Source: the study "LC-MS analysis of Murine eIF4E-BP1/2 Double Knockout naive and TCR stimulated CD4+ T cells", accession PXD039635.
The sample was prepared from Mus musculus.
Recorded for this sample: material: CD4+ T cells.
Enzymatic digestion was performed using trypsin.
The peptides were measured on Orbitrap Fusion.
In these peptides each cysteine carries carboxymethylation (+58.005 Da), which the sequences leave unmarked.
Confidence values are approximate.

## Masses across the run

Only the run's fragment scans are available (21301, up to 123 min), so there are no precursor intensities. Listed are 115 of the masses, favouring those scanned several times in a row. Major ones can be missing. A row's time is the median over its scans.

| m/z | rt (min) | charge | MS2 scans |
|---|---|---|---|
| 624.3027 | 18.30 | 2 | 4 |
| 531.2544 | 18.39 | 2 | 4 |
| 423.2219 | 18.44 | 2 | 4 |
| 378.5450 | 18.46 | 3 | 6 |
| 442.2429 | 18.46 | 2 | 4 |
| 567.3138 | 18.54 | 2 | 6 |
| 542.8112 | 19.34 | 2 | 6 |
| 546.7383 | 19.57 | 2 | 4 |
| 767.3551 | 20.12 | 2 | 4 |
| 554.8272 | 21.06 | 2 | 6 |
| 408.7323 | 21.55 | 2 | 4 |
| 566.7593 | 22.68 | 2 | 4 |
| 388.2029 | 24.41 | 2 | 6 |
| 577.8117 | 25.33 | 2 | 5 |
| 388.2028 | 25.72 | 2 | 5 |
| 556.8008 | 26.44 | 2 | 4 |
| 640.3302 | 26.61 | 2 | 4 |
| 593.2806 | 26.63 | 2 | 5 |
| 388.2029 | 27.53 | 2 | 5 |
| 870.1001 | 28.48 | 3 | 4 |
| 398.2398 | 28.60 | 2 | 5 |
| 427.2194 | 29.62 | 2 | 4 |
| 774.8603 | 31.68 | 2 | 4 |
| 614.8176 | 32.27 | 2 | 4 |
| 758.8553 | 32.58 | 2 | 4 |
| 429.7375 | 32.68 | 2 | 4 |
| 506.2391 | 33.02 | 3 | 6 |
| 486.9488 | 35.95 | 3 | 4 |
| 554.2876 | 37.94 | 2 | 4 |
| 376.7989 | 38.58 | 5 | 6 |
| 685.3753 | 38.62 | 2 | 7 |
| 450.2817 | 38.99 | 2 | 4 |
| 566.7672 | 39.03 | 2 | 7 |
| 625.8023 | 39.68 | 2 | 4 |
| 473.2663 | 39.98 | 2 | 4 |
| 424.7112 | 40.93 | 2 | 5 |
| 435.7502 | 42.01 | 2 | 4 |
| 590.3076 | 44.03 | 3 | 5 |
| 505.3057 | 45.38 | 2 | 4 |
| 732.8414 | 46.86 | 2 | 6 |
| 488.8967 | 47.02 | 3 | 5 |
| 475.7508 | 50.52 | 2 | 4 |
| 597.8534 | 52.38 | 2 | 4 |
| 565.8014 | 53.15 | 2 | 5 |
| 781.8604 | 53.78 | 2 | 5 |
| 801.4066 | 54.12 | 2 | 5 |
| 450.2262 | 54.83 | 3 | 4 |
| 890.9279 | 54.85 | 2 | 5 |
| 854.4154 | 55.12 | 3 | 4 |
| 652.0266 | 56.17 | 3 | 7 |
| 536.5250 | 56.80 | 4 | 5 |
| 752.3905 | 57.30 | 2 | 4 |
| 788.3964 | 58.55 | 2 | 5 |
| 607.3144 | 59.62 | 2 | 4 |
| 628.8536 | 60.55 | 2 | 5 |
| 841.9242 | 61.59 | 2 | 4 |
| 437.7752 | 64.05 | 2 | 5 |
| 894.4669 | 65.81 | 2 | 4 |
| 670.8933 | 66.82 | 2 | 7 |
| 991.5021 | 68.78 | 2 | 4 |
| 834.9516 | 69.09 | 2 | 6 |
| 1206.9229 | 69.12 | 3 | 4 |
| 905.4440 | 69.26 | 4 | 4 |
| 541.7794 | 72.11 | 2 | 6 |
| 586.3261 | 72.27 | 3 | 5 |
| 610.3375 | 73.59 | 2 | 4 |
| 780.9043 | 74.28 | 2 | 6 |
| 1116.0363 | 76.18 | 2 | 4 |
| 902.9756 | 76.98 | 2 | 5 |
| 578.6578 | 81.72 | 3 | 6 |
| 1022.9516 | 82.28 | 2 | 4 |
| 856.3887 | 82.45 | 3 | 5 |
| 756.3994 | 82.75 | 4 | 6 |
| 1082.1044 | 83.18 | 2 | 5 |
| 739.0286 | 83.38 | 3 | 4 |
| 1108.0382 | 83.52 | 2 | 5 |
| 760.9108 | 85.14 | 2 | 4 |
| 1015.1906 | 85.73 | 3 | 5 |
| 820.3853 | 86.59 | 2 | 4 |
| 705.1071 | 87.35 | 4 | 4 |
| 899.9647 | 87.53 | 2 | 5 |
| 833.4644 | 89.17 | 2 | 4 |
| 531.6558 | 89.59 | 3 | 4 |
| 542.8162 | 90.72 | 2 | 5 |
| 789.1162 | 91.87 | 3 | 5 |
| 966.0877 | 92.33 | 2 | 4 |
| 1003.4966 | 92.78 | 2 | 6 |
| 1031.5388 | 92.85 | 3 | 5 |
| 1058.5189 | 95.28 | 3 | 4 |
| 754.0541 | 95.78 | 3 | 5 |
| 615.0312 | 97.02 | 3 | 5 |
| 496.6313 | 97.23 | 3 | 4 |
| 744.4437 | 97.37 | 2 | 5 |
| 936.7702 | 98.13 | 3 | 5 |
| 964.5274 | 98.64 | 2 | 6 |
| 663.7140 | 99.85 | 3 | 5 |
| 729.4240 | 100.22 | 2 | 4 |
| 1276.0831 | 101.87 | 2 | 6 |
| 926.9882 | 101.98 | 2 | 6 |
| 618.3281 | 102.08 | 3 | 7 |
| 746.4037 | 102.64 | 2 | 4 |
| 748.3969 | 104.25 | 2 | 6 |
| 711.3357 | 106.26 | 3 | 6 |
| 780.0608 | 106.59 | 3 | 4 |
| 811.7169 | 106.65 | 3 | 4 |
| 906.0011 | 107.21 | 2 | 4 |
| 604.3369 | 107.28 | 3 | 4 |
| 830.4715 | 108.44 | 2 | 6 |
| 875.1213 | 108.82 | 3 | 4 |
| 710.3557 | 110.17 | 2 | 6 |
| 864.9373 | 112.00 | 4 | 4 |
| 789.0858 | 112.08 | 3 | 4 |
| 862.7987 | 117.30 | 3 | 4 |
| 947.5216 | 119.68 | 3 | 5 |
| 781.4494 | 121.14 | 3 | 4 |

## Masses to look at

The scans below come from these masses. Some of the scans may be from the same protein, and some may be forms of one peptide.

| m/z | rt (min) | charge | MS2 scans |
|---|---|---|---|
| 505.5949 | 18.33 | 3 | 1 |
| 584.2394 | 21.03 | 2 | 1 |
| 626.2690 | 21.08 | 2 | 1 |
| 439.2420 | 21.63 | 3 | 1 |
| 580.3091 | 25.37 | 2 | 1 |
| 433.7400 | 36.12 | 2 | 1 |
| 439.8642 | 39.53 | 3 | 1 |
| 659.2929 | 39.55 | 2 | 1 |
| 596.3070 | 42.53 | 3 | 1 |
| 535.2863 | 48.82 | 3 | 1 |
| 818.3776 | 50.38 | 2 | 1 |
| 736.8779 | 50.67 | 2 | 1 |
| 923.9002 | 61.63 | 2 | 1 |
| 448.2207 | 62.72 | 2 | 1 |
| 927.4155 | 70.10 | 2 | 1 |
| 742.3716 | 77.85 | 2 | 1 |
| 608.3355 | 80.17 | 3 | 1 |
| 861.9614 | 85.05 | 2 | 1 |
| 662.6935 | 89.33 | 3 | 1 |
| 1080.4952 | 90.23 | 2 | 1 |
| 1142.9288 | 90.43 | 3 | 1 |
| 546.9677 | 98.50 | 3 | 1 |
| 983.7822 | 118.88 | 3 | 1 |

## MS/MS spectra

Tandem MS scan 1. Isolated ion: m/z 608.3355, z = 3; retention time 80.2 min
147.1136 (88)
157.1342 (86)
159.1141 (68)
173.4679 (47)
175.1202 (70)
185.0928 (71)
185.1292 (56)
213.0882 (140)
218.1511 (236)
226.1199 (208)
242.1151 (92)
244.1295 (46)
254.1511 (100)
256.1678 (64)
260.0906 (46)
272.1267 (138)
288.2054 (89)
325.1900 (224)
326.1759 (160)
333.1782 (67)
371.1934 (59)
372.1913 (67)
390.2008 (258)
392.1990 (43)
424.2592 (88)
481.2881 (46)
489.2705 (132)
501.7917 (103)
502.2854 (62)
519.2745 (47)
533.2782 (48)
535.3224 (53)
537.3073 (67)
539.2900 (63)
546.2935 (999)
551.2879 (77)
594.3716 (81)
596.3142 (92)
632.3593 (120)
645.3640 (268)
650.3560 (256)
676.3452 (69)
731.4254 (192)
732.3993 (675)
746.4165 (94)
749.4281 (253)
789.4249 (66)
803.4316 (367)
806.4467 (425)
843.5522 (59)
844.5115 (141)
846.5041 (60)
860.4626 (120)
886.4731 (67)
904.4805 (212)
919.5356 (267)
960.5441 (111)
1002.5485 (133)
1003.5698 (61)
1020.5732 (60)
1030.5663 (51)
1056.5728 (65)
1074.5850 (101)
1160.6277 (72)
Annotated peaks:
147.11 → y1+
185.09 → a2+
213.09 → b2+
218.15 → y2+
226.12 → int. PQ
244.13 → int. SVG
256.17 → int. VVG
272.13 → int. VGD
325.19 → int. PQV
326.18 → b3+
333.18 → y3+
372.19 → y4-H2O+
390.20 → y4+
424.26 → int. PQVV
489.27 → y5+
533.28 → b5-H2O+
546.29 → y6+
551.29 → b5+
645.36 → y7+
650.36 → b6+
732.40 → y8+
749.43 → b7+
789.42 → b8-NH3+
803.43 → y9+
806.45 → b8+
886.47 → y10-H2O+
904.48 → y10+
919.54 → b9+
1020.57 → b10+
1056.57 → y12-H2O+
1074.59 → y12+
1160.63 → b12-H2O+
Match: DPLPQVVGLTASVGVGDAK [0.99]
Source protein: Antiviral innate immune response receptor RIG-I (Rigi, Q6Q899)

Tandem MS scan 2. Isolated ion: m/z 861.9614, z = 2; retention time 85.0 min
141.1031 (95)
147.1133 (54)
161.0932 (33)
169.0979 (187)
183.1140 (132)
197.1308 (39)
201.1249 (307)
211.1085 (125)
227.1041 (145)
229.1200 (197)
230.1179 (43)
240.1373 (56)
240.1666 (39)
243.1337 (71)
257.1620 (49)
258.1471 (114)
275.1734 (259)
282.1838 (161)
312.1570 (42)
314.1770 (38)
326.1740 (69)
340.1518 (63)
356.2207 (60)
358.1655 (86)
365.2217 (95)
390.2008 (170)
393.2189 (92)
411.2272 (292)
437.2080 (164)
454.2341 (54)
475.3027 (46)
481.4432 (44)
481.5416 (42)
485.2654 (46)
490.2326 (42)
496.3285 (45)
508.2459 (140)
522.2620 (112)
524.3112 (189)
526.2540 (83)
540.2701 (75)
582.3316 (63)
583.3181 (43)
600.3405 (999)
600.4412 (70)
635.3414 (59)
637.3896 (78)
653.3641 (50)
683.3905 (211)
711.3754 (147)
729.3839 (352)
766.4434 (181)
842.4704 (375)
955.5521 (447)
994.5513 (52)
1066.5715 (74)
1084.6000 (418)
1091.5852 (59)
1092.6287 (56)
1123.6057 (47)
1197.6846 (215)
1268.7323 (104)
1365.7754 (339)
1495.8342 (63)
Annotated peaks:
141.10 → int. PA-CO
147.11 → y1+
169.10 → int. PA
201.12 → a2+
211.11 → b2-H2O+
227.10 → int. EP
229.12 → b2+
243.13 → int. LE
257.16 → y2-H2O+
258.15 → y2-NH3+
275.17 → y2+
282.18 → int. PAL
326.17 → int. VEP
340.15 → b3-H2O+
356.22 → int. LEL
358.17 → b3+
390.20 → y3+
411.23 → int. EPAL
437.21 → b4-H2O+
454.23 → int. PIDQ
485.27 → int. ELLE
508.25 → b5-H2O+
524.31 → int. PALEL
526.25 → b5+
582.33 → y5-H2O+
583.32 → y5-NH3+
600.34 → y5+
683.39 → y12++
711.38 → y6-H2O+
729.38 → y6+
842.47 → y7+
955.55 → y8+
994.55 → b9+
1084.60 → y9+
1123.61 → b10+
1197.68 → y10+
1268.73 → y11+
1365.78 → y12+
Match: EVEPALELLEPIDQK [0.99]
Source protein: Rab GDP dissociation inhibitor alpha (Gdi1, P50396)

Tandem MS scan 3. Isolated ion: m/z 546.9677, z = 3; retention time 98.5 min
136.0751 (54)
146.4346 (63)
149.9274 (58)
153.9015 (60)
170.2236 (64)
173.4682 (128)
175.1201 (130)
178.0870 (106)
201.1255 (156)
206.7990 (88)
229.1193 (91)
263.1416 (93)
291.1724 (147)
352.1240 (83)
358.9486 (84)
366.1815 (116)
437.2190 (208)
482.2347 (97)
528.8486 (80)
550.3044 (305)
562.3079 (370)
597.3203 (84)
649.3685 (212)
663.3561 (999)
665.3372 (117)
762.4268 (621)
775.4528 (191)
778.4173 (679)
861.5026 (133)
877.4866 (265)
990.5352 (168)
Annotated peaks:
175.12 → y1+
201.13 → int. VT
229.12 → int. VE
366.18 → b3+
437.22 → b4+
550.30 → b5+
562.31 → y4+
649.37 → b6+
663.36 → y5+
762.43 → y6+
778.42 → b7+
861.50 → y7+
877.49 → b8+
990.54 → y8+
Match: LHDAIVEVVTCLLR [0.99]
Source protein: Dynamin-1-like protein (Dnm1l, Q8K1M6)

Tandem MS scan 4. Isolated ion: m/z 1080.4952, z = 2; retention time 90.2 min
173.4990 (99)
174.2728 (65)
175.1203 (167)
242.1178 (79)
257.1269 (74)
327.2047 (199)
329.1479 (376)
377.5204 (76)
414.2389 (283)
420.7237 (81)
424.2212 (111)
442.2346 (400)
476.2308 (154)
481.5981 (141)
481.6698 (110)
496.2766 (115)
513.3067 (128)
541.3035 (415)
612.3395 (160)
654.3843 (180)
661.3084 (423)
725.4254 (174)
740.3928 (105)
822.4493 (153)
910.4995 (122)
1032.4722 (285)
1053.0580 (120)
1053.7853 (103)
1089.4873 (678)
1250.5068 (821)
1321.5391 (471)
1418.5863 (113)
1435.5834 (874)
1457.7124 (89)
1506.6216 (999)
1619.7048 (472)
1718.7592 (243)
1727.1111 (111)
Annotated peaks:
175.12 → y1+
257.13 → int. ANA
327.20 → int. VGGI
329.15 → b4+
414.24 → a5+
424.22 → b5-H2O+
442.23 → b5+
476.23 → y3+
513.31 → a6+
541.30 → b6+
654.38 → b7+
661.31 → y5+
725.43 → b8+
822.45 → b9-NH3+
910.50 → b10+
1032.47 → y8+
1089.49 → y9+
1250.51 → y10+
1321.54 → y11+
1435.58 → y12+
1506.62 → y13+
1619.70 → y14+
1718.76 → y15+
Match: DVGGIVLANACGPCIGQWDR [0.99]
Source protein: Aconitate hydratase, mitochondrial (Aco2, Q99KI0)

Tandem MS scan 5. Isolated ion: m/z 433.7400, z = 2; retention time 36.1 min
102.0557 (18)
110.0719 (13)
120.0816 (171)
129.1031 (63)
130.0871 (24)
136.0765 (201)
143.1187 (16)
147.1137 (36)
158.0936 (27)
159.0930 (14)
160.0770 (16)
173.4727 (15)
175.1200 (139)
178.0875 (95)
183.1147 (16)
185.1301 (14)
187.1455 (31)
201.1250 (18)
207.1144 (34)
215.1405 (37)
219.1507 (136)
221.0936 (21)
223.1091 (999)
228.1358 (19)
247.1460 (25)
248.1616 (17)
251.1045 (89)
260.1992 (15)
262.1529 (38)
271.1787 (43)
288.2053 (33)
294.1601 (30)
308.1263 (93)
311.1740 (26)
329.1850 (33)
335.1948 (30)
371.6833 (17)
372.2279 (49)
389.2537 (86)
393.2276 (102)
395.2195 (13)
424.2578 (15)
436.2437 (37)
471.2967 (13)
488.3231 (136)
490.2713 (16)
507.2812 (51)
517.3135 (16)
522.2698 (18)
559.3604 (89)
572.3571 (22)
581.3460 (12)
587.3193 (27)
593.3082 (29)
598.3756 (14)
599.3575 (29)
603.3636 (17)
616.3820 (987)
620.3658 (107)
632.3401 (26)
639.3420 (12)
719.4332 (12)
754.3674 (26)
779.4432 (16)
Annotated peaks:
136.08 → Imm-Y
158.09 → y1-NH3+
175.12 → y1+
183.11 → int. VT-H2O
187.15 → int. TL-CO
201.13 → int. VT
215.14 → int. TL
221.09 → int. YG
223.11 → a2+
228.14 → int. GAV
251.10 → b2+
271.18 → y2-NH3+
288.21 → y2+
308.13 → b3+
329.19 → int. GAVT
372.23 → y3-NH3+
389.25 → y3+
471.30 → y4-NH3+
488.32 → y4+
559.36 → y5+
598.38 → y6-H2O+
599.36 → y6-NH3+
616.38 → y6+
779.44 → y7+
Match: SYGAVTLR [0.99]
Source protein: H-2 class I histocompatibility antigen, Q7 alpha chain (H2-Q7, P14429) (or a close relative)
Further peaks fit a co-eluting peptide: FVIATSTK (2+), giving y1+ 147.11, b2+ 247.15, y2+ 248.16, y3+ 335.19, y4+ 436.24, y5+ 507.28, y6+ 620.37, y7+ 719.43

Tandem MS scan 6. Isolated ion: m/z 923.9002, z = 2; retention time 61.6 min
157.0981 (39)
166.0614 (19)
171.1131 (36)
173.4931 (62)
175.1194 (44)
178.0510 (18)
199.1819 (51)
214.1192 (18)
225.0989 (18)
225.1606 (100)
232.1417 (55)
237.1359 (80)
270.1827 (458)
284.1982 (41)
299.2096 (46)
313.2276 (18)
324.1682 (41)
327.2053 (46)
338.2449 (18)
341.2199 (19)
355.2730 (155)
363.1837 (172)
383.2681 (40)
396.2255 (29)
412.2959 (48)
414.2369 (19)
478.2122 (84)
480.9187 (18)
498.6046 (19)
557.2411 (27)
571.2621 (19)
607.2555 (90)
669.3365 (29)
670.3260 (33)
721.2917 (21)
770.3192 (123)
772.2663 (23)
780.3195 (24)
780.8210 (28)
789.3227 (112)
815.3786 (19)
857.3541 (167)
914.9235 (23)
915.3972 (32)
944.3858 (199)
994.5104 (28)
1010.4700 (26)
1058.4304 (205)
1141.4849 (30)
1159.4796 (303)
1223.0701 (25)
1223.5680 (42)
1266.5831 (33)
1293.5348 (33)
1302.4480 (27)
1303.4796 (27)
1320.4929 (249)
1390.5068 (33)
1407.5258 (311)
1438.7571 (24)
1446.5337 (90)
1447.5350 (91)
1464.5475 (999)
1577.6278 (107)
Annotated peaks:
157.10 → b2+
171.11 → int. GL
175.12 → y1+
232.14 → y2+
270.18 → b3+
284.20 → int. GLI
341.22 → int. GLIG
355.27 → a4+
363.18 → y3+
383.27 → b4+
478.21 → y4+
607.26 → y5+
670.33 → b7-H2O+
770.32 → y6+
780.32 → y14-H2O++
780.82 → y14-H2O++ isotope
789.32 → y14++
857.35 → y7+
915.40 → p-NH3++
944.39 → y8+
1058.43 → y9+
1159.48 → y10+
1320.49 → y11+
1390.51 → y12-NH3+
1407.53 → y12+
1446.53 → y13-H2O+
1447.54 → y13-NH3+
1464.55 → y13+
1577.63 → y14+
Match: VGLIGSCTNSSYEDMGR [0.99]
Source protein: Aconitate hydratase, mitochondrial (Aco2, Q99KI0)

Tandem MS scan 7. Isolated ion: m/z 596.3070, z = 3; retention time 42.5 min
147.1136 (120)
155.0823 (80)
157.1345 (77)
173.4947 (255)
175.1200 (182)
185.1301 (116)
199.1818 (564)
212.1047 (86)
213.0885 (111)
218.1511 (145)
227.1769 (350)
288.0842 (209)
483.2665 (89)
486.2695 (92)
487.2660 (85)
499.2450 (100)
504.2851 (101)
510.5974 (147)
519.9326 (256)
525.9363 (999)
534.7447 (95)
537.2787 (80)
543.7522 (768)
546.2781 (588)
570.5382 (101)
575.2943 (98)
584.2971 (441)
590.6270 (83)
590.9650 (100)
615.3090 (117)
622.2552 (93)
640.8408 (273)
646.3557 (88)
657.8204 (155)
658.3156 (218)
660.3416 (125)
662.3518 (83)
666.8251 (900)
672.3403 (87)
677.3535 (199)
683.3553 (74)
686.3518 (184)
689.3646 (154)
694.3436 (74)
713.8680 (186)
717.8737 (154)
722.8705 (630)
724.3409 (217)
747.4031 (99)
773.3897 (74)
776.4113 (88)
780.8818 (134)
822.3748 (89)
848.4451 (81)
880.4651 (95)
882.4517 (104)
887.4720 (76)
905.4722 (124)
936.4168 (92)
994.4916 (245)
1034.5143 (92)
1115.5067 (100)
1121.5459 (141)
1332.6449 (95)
Annotated peaks:
147.11 → y1+
199.18 → a2+
218.15 → y2+
227.18 → b2+
657.82 → y12-H2O++
658.32 → y12-NH3++
666.83 → y12++
677.35 → y6+
724.34 → y13++
776.41 → y7+
780.88 → y14++
882.45 → b8+
905.47 → y8+
994.49 → b9-NH3+
1034.51 → y9+
1121.55 → y10+
1332.64 → y12+
Match: ILLDPNSEEVSEKDAK [0.99]
Source protein: SWI/SNF-related matrix-associated actin-dependent regulator of chromatin subfamily A member 2 (Smarca2, Q6DIC0)

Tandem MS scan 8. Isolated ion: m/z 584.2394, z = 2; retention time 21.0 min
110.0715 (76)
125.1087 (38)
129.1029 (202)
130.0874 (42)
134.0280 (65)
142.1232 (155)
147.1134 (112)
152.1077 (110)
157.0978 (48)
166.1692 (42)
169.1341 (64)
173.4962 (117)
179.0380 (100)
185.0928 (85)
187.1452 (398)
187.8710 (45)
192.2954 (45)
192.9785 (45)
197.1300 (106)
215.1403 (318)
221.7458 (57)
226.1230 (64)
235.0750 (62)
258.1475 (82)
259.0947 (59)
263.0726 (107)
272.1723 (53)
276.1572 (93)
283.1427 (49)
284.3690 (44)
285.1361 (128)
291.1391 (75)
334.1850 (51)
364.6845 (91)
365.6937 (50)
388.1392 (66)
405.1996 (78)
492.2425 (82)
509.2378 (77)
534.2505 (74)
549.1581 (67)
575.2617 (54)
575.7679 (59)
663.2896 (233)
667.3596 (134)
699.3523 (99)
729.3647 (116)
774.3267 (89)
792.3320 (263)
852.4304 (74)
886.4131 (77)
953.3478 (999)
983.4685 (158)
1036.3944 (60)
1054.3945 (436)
Annotated peaks:
129.10 → y1-H2O+
130.09 → y1-NH3+
147.11 → y1+
187.15 → a2+
197.13 → b2-H2O+
215.14 → b2+
235.08 → int. TC-CO
258.15 → y2-H2O+
259.09 → int. EE
263.07 → int. TC
276.16 → y2+
388.14 → int. EEE
405.20 → y3+
663.29 → y5+
774.33 → y6-H2O+
792.33 → y6+
953.35 → y7+
1036.39 → y8-H2O+
1054.39 → y8+
Match: LTCEEEEEK [0.99]
Source protein: SWI/SNF-related matrix-associated actin-dependent regulator of chromatin subfamily A member 2 (Smarca2, Q6DIC0) (or a close relative)

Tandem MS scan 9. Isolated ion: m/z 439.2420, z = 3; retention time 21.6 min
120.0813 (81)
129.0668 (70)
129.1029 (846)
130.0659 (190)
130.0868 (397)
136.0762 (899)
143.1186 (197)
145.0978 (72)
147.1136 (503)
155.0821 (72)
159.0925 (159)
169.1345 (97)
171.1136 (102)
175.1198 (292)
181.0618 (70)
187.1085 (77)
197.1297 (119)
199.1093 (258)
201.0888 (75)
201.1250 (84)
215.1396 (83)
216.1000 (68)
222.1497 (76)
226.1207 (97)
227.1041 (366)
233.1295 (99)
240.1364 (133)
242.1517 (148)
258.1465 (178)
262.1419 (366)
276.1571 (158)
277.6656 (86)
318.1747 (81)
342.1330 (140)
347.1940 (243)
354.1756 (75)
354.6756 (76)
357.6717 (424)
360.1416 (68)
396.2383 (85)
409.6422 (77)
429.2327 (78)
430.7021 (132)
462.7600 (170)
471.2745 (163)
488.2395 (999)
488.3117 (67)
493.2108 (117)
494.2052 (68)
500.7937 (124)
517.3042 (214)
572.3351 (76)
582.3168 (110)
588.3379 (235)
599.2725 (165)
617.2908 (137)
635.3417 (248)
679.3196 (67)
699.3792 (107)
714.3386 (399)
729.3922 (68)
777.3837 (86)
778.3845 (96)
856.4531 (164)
Annotated peaks:
129.10 → y1-H2O+
130.09 → y1-NH3+
147.11 → y1+
159.09 → Imm-W
242.15 → int. AGI
258.15 → y2-H2O+
276.16 → y2+
347.19 → y3+
517.30 → y5+
582.32 → b4-H2O+
588.34 → y6+
856.45 → b7+
Match: RKWEQAGIAEK [0.99]
Source protein: H-2 class I histocompatibility antigen, Q7 alpha chain (H2-Q7, P14429) (or a close relative)

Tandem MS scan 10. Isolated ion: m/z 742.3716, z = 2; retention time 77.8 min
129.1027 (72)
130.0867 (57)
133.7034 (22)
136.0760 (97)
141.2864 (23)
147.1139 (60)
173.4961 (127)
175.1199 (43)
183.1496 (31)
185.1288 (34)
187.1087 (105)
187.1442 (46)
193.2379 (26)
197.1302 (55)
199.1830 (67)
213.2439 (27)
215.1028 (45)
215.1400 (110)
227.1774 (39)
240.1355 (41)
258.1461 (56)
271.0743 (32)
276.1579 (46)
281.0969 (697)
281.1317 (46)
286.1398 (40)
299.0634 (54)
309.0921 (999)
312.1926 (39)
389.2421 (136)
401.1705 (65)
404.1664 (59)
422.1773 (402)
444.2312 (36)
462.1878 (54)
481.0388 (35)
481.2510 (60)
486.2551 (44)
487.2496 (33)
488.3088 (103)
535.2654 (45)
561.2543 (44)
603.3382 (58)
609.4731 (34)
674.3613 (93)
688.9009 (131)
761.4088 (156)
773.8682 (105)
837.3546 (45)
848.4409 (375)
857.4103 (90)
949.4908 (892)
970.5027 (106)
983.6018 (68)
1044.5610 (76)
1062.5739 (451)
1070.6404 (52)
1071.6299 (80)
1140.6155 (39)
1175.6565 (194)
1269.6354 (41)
Annotated peaks:
129.10 → y1-H2O+
130.09 → y1-NH3+
147.11 → y1+
187.11 → int. DV-CO
187.14 → int. LT-CO
197.13 → int. LT-H2O
199.18 → int. LL-CO
215.10 → int. DV
215.14 → int. LT
227.18 → int. LL
258.15 → y2-H2O+
276.16 → y2+
281.10 → a2+
286.14 → int. ADV
309.09 → b2+
389.24 → y3+
404.17 → b3-H2O+
422.18 → b3+
488.31 → y4+
535.27 → b4+
603.34 → y5+
761.41 → y7+
848.44 → y8+
949.49 → y9+
1044.56 → y10-H2O+
1062.57 → y10+
1175.66 → y11+
Match: CFLLTSSADVIEK [0.99]
Source protein: Antiviral innate immune response receptor RIG-I (Rigi, Q6Q899)

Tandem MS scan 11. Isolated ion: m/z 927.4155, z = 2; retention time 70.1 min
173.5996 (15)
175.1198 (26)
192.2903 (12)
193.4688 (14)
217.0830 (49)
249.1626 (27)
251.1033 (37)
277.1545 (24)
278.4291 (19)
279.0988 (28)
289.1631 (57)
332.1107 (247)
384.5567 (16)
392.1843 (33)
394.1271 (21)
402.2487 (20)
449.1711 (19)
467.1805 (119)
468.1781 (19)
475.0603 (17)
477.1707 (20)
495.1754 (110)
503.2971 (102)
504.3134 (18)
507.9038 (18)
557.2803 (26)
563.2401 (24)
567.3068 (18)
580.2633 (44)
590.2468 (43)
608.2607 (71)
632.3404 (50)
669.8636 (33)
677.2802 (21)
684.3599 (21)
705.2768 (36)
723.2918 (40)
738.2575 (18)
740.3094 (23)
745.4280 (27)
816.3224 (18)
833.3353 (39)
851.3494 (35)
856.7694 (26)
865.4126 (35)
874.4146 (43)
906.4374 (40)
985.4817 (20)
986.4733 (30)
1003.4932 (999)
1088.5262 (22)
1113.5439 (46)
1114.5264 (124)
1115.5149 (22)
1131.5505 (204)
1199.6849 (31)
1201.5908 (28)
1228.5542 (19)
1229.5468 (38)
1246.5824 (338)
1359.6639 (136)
Annotated peaks:
175.12 → y1+
217.08 → b2+
249.16 → int. YL-CO
251.10 → int. DY-CO
277.15 → int. YL
279.10 → int. DY
289.16 → y2+
332.11 → b3+
392.18 → int. DYL
394.13 → int. DDY
402.25 → y3+
467.18 → a4+
495.18 → b4+
503.30 → y4+
557.28 → y9-H2O++
580.26 → a5+
590.25 → b5-H2O+
608.26 → b5+
632.34 → y5+
705.28 → b6-H2O+
723.29 → b6+
745.43 → y6+
833.34 → b7-H2O+
851.35 → b7+
906.44 → y7+
985.48 → y8-H2O+
986.47 → y8-NH3+
1003.49 → y8+
1113.54 → y9-H2O+
1114.53 → y9-NH3+
1131.55 → y9+
1229.55 → y10-NH3+
1246.58 → y10+
1359.66 → y11+
Match: TDDYLDQPCLETINR [0.99]
Source protein: Rab GDP dissociation inhibitor alpha (Gdi1, P50396)

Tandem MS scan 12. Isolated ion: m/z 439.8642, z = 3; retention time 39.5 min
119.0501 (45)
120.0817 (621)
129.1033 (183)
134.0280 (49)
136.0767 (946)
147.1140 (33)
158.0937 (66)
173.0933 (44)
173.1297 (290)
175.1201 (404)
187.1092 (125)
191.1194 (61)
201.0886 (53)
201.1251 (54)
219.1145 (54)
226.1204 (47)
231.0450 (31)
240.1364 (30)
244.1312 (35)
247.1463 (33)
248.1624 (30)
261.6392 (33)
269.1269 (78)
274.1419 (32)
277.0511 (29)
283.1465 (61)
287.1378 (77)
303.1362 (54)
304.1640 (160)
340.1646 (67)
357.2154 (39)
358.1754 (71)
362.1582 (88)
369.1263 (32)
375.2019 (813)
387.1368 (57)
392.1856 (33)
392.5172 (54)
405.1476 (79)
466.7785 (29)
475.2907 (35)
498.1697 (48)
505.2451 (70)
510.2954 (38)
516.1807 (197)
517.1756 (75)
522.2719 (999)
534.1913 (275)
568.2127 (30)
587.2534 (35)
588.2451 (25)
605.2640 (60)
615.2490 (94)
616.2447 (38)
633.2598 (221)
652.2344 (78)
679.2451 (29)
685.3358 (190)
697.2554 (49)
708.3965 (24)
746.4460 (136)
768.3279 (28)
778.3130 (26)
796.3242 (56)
Annotated peaks:
120.08 → Imm-F
134.03 → a1+
136.08 → Imm-Y
158.09 → y1-NH3+
173.09 → int. AE-CO
175.12 → y1+
191.12 → int. FA-CO
201.09 → int. AE
219.11 → int. FA
244.13 → int. DK
261.64 → y4++
277.05 → b2+
287.14 → y2-NH3+
304.16 → y2+
357.22 → int. KEV
358.18 → y3-NH3+
375.20 → y3+
387.14 → b3-H2O+
392.19 → int. EVY
405.15 → b3+
505.25 → y4-NH3+
516.18 → b4-H2O+
522.27 → y4+
534.19 → b4+
605.26 → a5+
615.25 → b5-H2O+
633.26 → b5+
685.34 → y5+
768.33 → a6+
778.31 → b6-H2O+
796.32 → b6+
Match: CDKEVYFAER [0.99]
Source protein: Cysteine-rich protein 1 (Crip1, P63254)

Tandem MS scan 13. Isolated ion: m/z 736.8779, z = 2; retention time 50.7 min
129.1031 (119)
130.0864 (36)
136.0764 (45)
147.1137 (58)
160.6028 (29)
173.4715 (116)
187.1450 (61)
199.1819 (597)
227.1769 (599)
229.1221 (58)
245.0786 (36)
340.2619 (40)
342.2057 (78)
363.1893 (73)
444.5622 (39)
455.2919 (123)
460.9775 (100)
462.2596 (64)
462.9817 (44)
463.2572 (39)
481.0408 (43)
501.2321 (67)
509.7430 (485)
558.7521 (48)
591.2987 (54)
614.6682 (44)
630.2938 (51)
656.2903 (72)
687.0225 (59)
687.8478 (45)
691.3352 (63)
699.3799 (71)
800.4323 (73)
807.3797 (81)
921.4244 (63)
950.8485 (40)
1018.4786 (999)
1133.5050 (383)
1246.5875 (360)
Compared with scan 7, the neutral mass is about 314.16 Da lighter. The peaks in common include that scan's b2+ and y1+. Moved by the same mass, divided by the ion's charge: that scan's y6+ to 363.19 (y3+ here), y7+ to 462.26 (y4+ here), y10+ to 807.38 (y7+ here), y12+ to 1018.48 (y9+ here), y12++ to 509.74 (y9++ here).
Annotated peaks:
129.10 → y1-H2O+
130.09 → y1-NH3+
147.11 → y1+
199.18 → a2+
227.18 → b2+
229.12 → int. LD
340.26 → b3+
342.21 → int. LLD
363.19 → y3+
455.29 → b4+
462.26 → y4+
501.23 → y9-NH3++
509.74 → y9++
591.30 → y5+
656.29 → int. PNSEEV
807.38 → y7+
921.42 → y8+
1018.48 → y9+
1133.51 → y10+
1246.59 → y11+
Match: ILLDPNSEEVSEK [0.99]
Source protein: SWI/SNF-related matrix-associated actin-dependent regulator of chromatin subfamily A member 2 (Smarca2, Q6DIC0)

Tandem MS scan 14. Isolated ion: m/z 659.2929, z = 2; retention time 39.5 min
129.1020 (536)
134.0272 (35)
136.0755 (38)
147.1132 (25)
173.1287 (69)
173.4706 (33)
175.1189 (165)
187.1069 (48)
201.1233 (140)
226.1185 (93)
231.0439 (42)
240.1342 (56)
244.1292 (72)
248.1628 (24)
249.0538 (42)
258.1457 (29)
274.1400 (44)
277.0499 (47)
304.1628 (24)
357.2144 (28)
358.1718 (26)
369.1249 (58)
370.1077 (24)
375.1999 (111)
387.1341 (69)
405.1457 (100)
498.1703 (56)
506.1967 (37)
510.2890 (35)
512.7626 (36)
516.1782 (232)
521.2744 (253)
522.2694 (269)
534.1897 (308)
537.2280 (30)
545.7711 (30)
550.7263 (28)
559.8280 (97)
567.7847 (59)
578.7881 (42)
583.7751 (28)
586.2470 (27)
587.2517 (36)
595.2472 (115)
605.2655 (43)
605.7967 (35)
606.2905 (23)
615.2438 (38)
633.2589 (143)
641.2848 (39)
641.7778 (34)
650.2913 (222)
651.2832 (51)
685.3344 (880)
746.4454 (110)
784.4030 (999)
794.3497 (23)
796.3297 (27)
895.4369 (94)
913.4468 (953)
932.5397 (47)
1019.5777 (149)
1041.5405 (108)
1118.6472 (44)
The same neutral mass as scan 12, in a different charge state and at about the same time. Shared peaks include that scan's b4+, b5+, b6+, y1+, y2+, y3+, y4+ and y5+.
Annotated peaks:
134.03 → a1+
136.08 → Imm-Y
175.12 → y1+
240.13 → int. KE-H2O
244.13 → int. DK
249.05 → a2+
258.15 → int. KE
277.05 → b2+
304.16 → y2+
357.21 → int. KEV
358.17 → y3-NH3+
375.20 → y3+
387.13 → b3-H2O+
405.15 → b3+
506.20 → a4+
512.76 → y8-NH3++
516.18 → b4-H2O+
521.27 → y8++
522.27 → y4+
534.19 → b4+
578.79 → y9++
605.27 → a5+
615.24 → b5-H2O+
633.26 → b5+
650.29 → p-H2O++
685.33 → y5+
784.40 → y6+
796.33 → b6+
895.44 → y7-H2O+
913.45 → y7+
1041.54 → y8+
Match: CDKEVYFAER [0.99]
Source protein: Cysteine-rich protein 1 (Crip1, P63254)

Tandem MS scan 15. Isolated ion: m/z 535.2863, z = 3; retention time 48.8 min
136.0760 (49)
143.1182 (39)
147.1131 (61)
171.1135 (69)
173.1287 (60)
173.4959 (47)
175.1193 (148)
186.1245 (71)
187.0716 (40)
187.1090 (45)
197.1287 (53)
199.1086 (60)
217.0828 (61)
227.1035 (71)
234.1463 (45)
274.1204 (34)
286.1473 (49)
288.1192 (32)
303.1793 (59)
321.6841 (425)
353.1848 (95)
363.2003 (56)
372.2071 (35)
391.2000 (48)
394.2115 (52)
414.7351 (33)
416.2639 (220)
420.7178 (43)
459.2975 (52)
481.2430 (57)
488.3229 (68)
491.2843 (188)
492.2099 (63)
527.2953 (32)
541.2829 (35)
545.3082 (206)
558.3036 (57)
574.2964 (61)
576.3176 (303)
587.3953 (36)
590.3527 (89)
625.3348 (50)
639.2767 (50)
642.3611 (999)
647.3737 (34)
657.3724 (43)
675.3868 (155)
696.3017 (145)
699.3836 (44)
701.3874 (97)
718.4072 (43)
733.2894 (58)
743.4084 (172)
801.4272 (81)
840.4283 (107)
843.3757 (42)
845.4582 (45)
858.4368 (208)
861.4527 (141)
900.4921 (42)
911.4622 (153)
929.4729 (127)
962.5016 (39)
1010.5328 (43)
Annotated peaks:
143.12 → int. VA-CO
171.11 → int. VA
175.12 → y1+
186.12 → b2+
187.07 → int. AD
187.11 → int. SV
199.11 → int. TP
217.08 → int. DT
227.10 → int. PE
288.12 → int. ADT
303.18 → y2+
321.68 → y5++
363.20 → y6-H2O++
372.21 → y6++
391.20 → int. GFSV
416.26 → y3+
420.72 → y7-H2O++
527.30 → y4-H2O+
545.31 → y4+
558.30 → b6-H2O+
576.32 → b6+
625.33 → y5-NH3+
642.36 → y5+
657.37 → b7-H2O+
675.39 → b7+
743.41 → y6+
840.43 → y7-H2O+
858.44 → y7+
861.45 → b9+
911.46 → y8-H2O+
929.47 → y8+
962.50 → b10+
1010.53 → y9-H2O+
Match: GKGFSVVADTPELQR [0.99]
Source protein: LIM and SH3 domain protein 1 (Lasp1, Q61792)

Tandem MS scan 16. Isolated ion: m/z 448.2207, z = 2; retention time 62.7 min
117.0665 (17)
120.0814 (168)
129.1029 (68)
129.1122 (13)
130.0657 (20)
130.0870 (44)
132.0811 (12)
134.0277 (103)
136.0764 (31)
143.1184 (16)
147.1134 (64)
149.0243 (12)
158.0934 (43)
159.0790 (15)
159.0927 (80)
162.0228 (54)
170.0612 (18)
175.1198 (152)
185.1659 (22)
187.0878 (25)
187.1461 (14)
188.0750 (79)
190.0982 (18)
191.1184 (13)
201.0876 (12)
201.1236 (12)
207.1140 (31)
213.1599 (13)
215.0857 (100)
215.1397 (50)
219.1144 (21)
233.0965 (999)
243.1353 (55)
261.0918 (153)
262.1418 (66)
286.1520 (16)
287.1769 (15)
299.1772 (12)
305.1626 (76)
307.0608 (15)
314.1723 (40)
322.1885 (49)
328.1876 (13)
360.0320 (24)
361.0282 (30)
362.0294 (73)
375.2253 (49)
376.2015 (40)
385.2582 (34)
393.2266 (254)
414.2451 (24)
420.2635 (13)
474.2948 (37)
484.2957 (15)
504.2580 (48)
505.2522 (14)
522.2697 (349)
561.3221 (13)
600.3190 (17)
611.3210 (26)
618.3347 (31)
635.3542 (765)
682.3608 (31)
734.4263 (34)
Annotated peaks:
120.08 → Imm-F
134.03 → a1+
158.09 → y1-NH3+
175.12 → y1+
185.17 → int. VL-CO
191.12 → int. AF-CO
201.09 → int. EA
213.16 → int. VL
215.14 → int. LE-CO
219.11 → int. AF
233.10 → a2+
243.14 → int. LE
261.09 → b2+
305.16 → y2-NH3+
314.17 → int. LEA
322.19 → y2+
376.20 → y3-NH3+
393.23 → y3+
504.26 → y4-H2O+
522.27 → y4+
635.35 → y5+
734.43 → y6+
Match: CVLEAFR [0.99]
Source protein: Antiviral innate immune response receptor RIG-I (Rigi, Q6Q899)

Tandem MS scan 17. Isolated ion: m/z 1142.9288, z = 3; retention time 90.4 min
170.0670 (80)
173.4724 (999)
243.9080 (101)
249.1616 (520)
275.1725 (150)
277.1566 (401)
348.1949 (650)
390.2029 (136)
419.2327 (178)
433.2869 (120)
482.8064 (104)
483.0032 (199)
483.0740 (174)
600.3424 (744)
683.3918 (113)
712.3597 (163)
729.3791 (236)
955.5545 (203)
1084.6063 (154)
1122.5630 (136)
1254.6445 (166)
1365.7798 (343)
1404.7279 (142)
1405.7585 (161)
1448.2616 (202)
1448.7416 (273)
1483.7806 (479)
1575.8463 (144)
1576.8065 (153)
Against scan 2, this peptide measures about 1703.86 Da heavier. The peaks in common include scan 2's y2+, y3+, y5+, y6+, y8+, y9+, y12+ and y12++.
Annotated peaks:
249.16 → a2+
275.17 → y2+
277.16 → b2+
348.19 → b3+
390.20 → y3+
600.34 → y5+
683.39 → y12++
712.36 → y6-NH3+
729.38 → y6+
955.55 → y8+
1084.61 → y9+
1365.78 → y12+
1404.73 → y25++
1448.26 → y26++
1483.78 → y27++
1575.85 → y29++
1576.81 → b29++
Match: YIAIASTTVETAEPEKEVEPALELLEPIDQK [0.90]
Source protein: Rab GDP dissociation inhibitor alpha (Gdi1, P50396)

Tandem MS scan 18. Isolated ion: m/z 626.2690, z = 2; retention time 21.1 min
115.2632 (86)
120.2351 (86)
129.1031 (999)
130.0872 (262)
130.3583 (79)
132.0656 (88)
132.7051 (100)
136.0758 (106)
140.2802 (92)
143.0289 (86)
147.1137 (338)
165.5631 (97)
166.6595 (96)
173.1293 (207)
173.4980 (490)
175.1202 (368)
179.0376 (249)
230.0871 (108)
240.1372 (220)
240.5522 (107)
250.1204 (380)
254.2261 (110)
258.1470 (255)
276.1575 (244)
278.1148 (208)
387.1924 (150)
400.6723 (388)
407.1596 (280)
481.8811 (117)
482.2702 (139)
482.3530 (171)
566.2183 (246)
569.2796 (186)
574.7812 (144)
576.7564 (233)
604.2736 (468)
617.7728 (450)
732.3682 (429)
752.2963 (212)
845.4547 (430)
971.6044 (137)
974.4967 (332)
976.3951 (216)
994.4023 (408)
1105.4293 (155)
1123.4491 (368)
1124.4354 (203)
Annotated peaks:
129.10 → y1-H2O+
130.09 → y1-NH3+
147.11 → y1+
240.14 → b2-H2O+
258.15 → b2+
276.16 → y2+
387.19 → y3-H2O+
566.22 → y4+
752.30 → y5+
976.40 → b7+
994.40 → y7+
1105.43 → b8+
1123.45 → y8+
Match: KENQWCEEK [0.99]
Source protein: S-phase kinase-associated protein 1 (Skp1, Q9WTX5)
Further peaks fit a co-eluting peptide: NYEIKNEADR (2+), giving y1+ 175.12, b2+ 278.11, b3+ 407.16, y5+ 604.27, y6+ 732.37, y7+ 845.45, y8+ 974.50

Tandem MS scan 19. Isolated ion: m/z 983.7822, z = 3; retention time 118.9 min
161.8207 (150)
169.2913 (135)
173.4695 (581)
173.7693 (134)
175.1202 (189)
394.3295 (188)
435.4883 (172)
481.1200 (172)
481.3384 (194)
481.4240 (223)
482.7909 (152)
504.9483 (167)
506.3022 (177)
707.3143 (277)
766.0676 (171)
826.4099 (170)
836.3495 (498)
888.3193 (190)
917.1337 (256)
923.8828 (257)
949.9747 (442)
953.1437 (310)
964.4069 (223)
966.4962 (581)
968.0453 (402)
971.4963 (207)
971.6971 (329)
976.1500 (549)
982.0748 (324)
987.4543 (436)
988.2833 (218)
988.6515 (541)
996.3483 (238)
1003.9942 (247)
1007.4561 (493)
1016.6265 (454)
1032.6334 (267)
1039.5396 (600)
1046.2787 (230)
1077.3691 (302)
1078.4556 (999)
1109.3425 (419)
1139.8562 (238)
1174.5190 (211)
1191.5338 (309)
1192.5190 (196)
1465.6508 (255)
Annotated peaks:
175.12 → y1+
707.31 → y5+
826.41 → b8+
836.35 → y6+
964.41 → y7+
1078.46 → y8+
1174.52 → y9-NH3+
1191.53 → y9+
1465.65 → y11+
Match: ATVDPNDILSELSECLINQECEEIR [0.90]
Source protein: Antiviral innate immune response receptor RIG-I (Rigi, Q6Q899)

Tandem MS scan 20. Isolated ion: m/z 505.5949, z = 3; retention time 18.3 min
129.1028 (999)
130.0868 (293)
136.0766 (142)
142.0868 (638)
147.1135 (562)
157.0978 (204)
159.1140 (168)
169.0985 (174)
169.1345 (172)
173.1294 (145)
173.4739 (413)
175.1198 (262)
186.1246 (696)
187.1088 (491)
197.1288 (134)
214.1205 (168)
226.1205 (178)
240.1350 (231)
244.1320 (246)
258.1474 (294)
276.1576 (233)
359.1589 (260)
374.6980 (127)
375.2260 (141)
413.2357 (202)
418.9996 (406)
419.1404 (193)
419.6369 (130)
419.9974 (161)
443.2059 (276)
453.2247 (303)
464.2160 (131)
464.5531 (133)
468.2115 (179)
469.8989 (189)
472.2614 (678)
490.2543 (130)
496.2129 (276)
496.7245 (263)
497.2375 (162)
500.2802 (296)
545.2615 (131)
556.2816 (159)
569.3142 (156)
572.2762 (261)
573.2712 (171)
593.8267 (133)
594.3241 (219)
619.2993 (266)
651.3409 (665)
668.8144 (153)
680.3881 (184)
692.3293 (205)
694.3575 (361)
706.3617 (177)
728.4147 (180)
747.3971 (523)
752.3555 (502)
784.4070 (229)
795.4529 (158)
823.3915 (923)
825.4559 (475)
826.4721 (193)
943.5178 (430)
Annotated peaks:
129.10 → y1-H2O+
130.09 → y1-NH3+
147.11 → y1+
186.12 → a2+
214.12 → b2+
258.15 → y2-H2O+
276.16 → y2+
359.16 → int. DKD
375.23 → y3+
472.26 → y8++
490.25 → y4+
572.28 → b5+
593.83 → y10++
619.30 → y5+
651.34 → y11++
747.40 → y6+
943.52 → y8+
Match: NVDKDPVKEDVEK [0.99]
Source protein: SWI/SNF-related matrix-associated actin-dependent regulator of chromatin subfamily A member 2 (Smarca2, Q6DIC0)

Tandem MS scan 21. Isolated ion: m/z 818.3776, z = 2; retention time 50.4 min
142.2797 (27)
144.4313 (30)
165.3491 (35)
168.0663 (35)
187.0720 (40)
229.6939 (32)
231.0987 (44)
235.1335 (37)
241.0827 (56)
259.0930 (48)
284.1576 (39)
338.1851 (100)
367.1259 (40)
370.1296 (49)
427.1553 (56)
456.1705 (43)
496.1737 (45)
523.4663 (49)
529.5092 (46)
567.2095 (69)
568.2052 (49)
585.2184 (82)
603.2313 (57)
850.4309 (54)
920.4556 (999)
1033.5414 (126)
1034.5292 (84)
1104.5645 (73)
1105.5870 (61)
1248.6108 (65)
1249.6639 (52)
Annotated peaks:
187.07 → int. EG
231.10 → a2+
241.08 → b2-H2O+
259.09 → b2+
338.19 → y2+
370.13 → b3-H2O+
585.22 → b6-H2O+
603.23 → b6+
920.46 → y7+
1033.54 → y8+
Match: EEEGSAIPIQEDYR [0.90]
Source protein: CD27 antigen (Cd27, P41272)

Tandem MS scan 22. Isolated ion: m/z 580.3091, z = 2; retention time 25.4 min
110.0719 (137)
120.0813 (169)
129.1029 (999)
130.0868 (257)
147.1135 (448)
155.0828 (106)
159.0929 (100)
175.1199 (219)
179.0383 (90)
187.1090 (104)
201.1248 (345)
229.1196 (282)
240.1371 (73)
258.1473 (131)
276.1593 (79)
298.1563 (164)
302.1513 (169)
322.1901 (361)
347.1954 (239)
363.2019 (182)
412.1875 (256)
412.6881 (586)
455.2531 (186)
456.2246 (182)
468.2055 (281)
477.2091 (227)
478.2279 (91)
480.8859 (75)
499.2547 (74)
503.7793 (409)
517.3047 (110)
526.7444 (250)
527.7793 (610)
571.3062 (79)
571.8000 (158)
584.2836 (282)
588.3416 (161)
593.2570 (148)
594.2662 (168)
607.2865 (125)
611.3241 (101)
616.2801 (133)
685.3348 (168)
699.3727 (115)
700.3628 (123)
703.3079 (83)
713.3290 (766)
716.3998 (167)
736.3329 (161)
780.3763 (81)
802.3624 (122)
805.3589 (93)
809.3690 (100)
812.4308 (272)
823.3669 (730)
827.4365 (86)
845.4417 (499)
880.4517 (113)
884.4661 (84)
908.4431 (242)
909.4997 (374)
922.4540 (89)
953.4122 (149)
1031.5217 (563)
Compared with scan 9, the neutral mass is about 156.10 Da lighter. Shared peaks include that scan's y1+, y2+, y3+, y5+ and y6+.
Annotated peaks:
129.10 → y1-H2O+
130.09 → y1-NH3+
147.11 → y1+
159.09 → Imm-W
258.15 → y2-H2O+
276.16 → y2+
298.16 → b2-NH3+
347.20 → y3+
517.30 → y5+
571.31 → p-H2O++
571.80 → p-NH3++
588.34 → y6+
699.37 → y7-NH3+
716.40 → y7+
827.44 → y8-H2O+
845.44 → y8+
884.47 → b8+
1031.52 → y9+
Match: KWEQAGIAEK [0.99]
Source protein: H-2 class I histocompatibility antigen, Q7 alpha chain (H2-Q7, P14429) (or a close relative)

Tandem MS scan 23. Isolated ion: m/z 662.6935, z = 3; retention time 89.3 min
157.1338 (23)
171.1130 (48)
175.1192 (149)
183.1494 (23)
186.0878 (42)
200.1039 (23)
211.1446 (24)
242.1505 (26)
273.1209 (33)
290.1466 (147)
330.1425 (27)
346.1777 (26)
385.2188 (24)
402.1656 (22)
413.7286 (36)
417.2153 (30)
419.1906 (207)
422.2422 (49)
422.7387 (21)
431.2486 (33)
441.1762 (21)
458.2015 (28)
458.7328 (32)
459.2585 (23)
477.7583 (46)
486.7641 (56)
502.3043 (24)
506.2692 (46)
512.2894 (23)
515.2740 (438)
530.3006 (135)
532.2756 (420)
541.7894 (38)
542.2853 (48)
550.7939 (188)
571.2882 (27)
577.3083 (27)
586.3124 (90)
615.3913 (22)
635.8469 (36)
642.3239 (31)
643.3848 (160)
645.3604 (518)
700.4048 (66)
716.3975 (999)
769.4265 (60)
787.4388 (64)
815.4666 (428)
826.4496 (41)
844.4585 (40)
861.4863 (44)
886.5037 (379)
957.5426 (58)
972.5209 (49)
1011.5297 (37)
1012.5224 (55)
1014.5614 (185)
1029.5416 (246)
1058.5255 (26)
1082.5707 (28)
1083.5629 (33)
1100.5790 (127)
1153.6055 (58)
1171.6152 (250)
Annotated peaks:
171.11 → int. LG
175.12 → y1+
183.15 → a2+
186.09 → int. GQ
200.10 → int. GAA
211.14 → b2+
242.15 → int. ALG
273.12 → y2-NH3+
290.15 → y2+
330.14 → int. GSGQ
346.18 → int. PFT
402.17 → y3-NH3+
417.22 → int. PFTA
419.19 → y3+
459.26 → b4+
502.30 → a5+
512.29 → b5-H2O+
530.30 → b5+
532.28 → y4+
615.39 → a6+
643.38 → b6+
645.36 → y5+
700.40 → b7+
716.40 → y6+
769.43 → b8-H2O+
787.44 → b8+
815.47 → y7+
826.45 → b9-H2O+
844.46 → b9+
886.50 → y8+
957.54 → y9+
972.52 → b10+
1011.53 → b11-H2O+
1012.52 → b11-NH3+
1014.56 → y10+
1029.54 → b11+
1082.57 → b12-H2O+
1100.58 → b12+
1153.61 → b13-H2O+
1171.62 → b13+
Match: LPFTALGSGQGAAVALLEDR [0.95]
Source protein: Proteasome subunit beta type-10 (Psmb10, O35955)

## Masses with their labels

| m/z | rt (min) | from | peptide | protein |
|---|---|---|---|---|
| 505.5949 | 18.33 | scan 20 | NVDKDPVKEDVEK | Smarca2 |
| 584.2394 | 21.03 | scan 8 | LTCEEEEEK | Smarca2 (or a close relative) |
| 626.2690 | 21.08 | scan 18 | KENQWCEEK | Skp1 |
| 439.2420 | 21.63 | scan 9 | RKWEQAGIAEK | H2-Q7 (or a close relative) |
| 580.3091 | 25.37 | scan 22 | KWEQAGIAEK | H2-Q7 (or a close relative) |
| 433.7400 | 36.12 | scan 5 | SYGAVTLR | H2-Q7 (or a close relative) |
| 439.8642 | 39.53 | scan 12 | CDKEVYFAER | Crip1 |
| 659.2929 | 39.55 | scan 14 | CDKEVYFAER | Crip1 |
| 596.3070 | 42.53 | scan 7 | ILLDPNSEEVSEKDAK | Smarca2 |
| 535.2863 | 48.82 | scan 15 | GKGFSVVADTPELQR | Lasp1 |
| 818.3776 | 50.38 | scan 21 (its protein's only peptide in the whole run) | EEEGSAIPIQEDYR | Cd27 (rests on one peptide) |
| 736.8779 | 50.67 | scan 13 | ILLDPNSEEVSEK | Smarca2 |
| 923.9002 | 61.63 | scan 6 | VGLIGSCTNSSYEDMGR | Aco2 |
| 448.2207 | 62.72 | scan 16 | CVLEAFR | Rigi |
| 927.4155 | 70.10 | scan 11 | TDDYLDQPCLETINR | Gdi1 |
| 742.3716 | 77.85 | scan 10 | CFLLTSSADVIEK | Rigi |
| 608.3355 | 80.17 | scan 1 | DPLPQVVGLTASVGVGDAK | Rigi |
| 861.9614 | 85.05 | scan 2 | EVEPALELLEPIDQK | Gdi1 |
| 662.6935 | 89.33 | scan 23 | LPFTALGSGQGAAVALLEDR | Psmb10 |
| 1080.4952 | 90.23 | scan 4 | DVGGIVLANACGPCIGQWDR | Aco2 |
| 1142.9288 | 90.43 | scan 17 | YIAIASTTVETAEPEKEVEPALELLEPIDQK | Gdi1 |
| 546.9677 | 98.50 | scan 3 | LHDAIVEVVTCLLR | Dnm1l |
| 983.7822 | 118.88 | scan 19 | ATVDPNDILSELSECLINQECEEIR | Rigi |

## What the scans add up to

- Scans 1, 10, 16 and 19: 4 peptides of Antiviral innate immune response receptor RIG-I (Rigi, Q6Q899). These scans cover residues 116-140, 401-419, 681-687 and 739-751 of its 926 residues.
- Scans 2, 11 and 17: 3 peptides of Rab GDP dissociation inhibitor alpha (Gdi1, P50396). These scans cover residues 194-208 and 349-379 of its 447 residues.
- Scans 4 and 6: 2 peptides of Aconitate hydratase, mitochondrial (Aco2, Q99KI0). These scans cover residues 379-395 and 438-457 of its 780 residues.
- Scans 5, 9 and 22: 3 peptides of H-2 class I histocompatibility antigen, Q7 alpha chain (H2-Q7, P14429). These scans cover residues 166-176 and 216-223 of its 334 residues. Each could also come from a close relative.
- Scans 7, 8, 13 and 20: 4 peptides of SWI/SNF-related matrix-associated actin-dependent regulator of chromatin subfamily A member 2 (Smarca2, Q6DIC0). These scans cover residues 665-680, 1299-1307 and 1356-1368 of its 1577 residues. 1 of the peptides could also come from a close relative.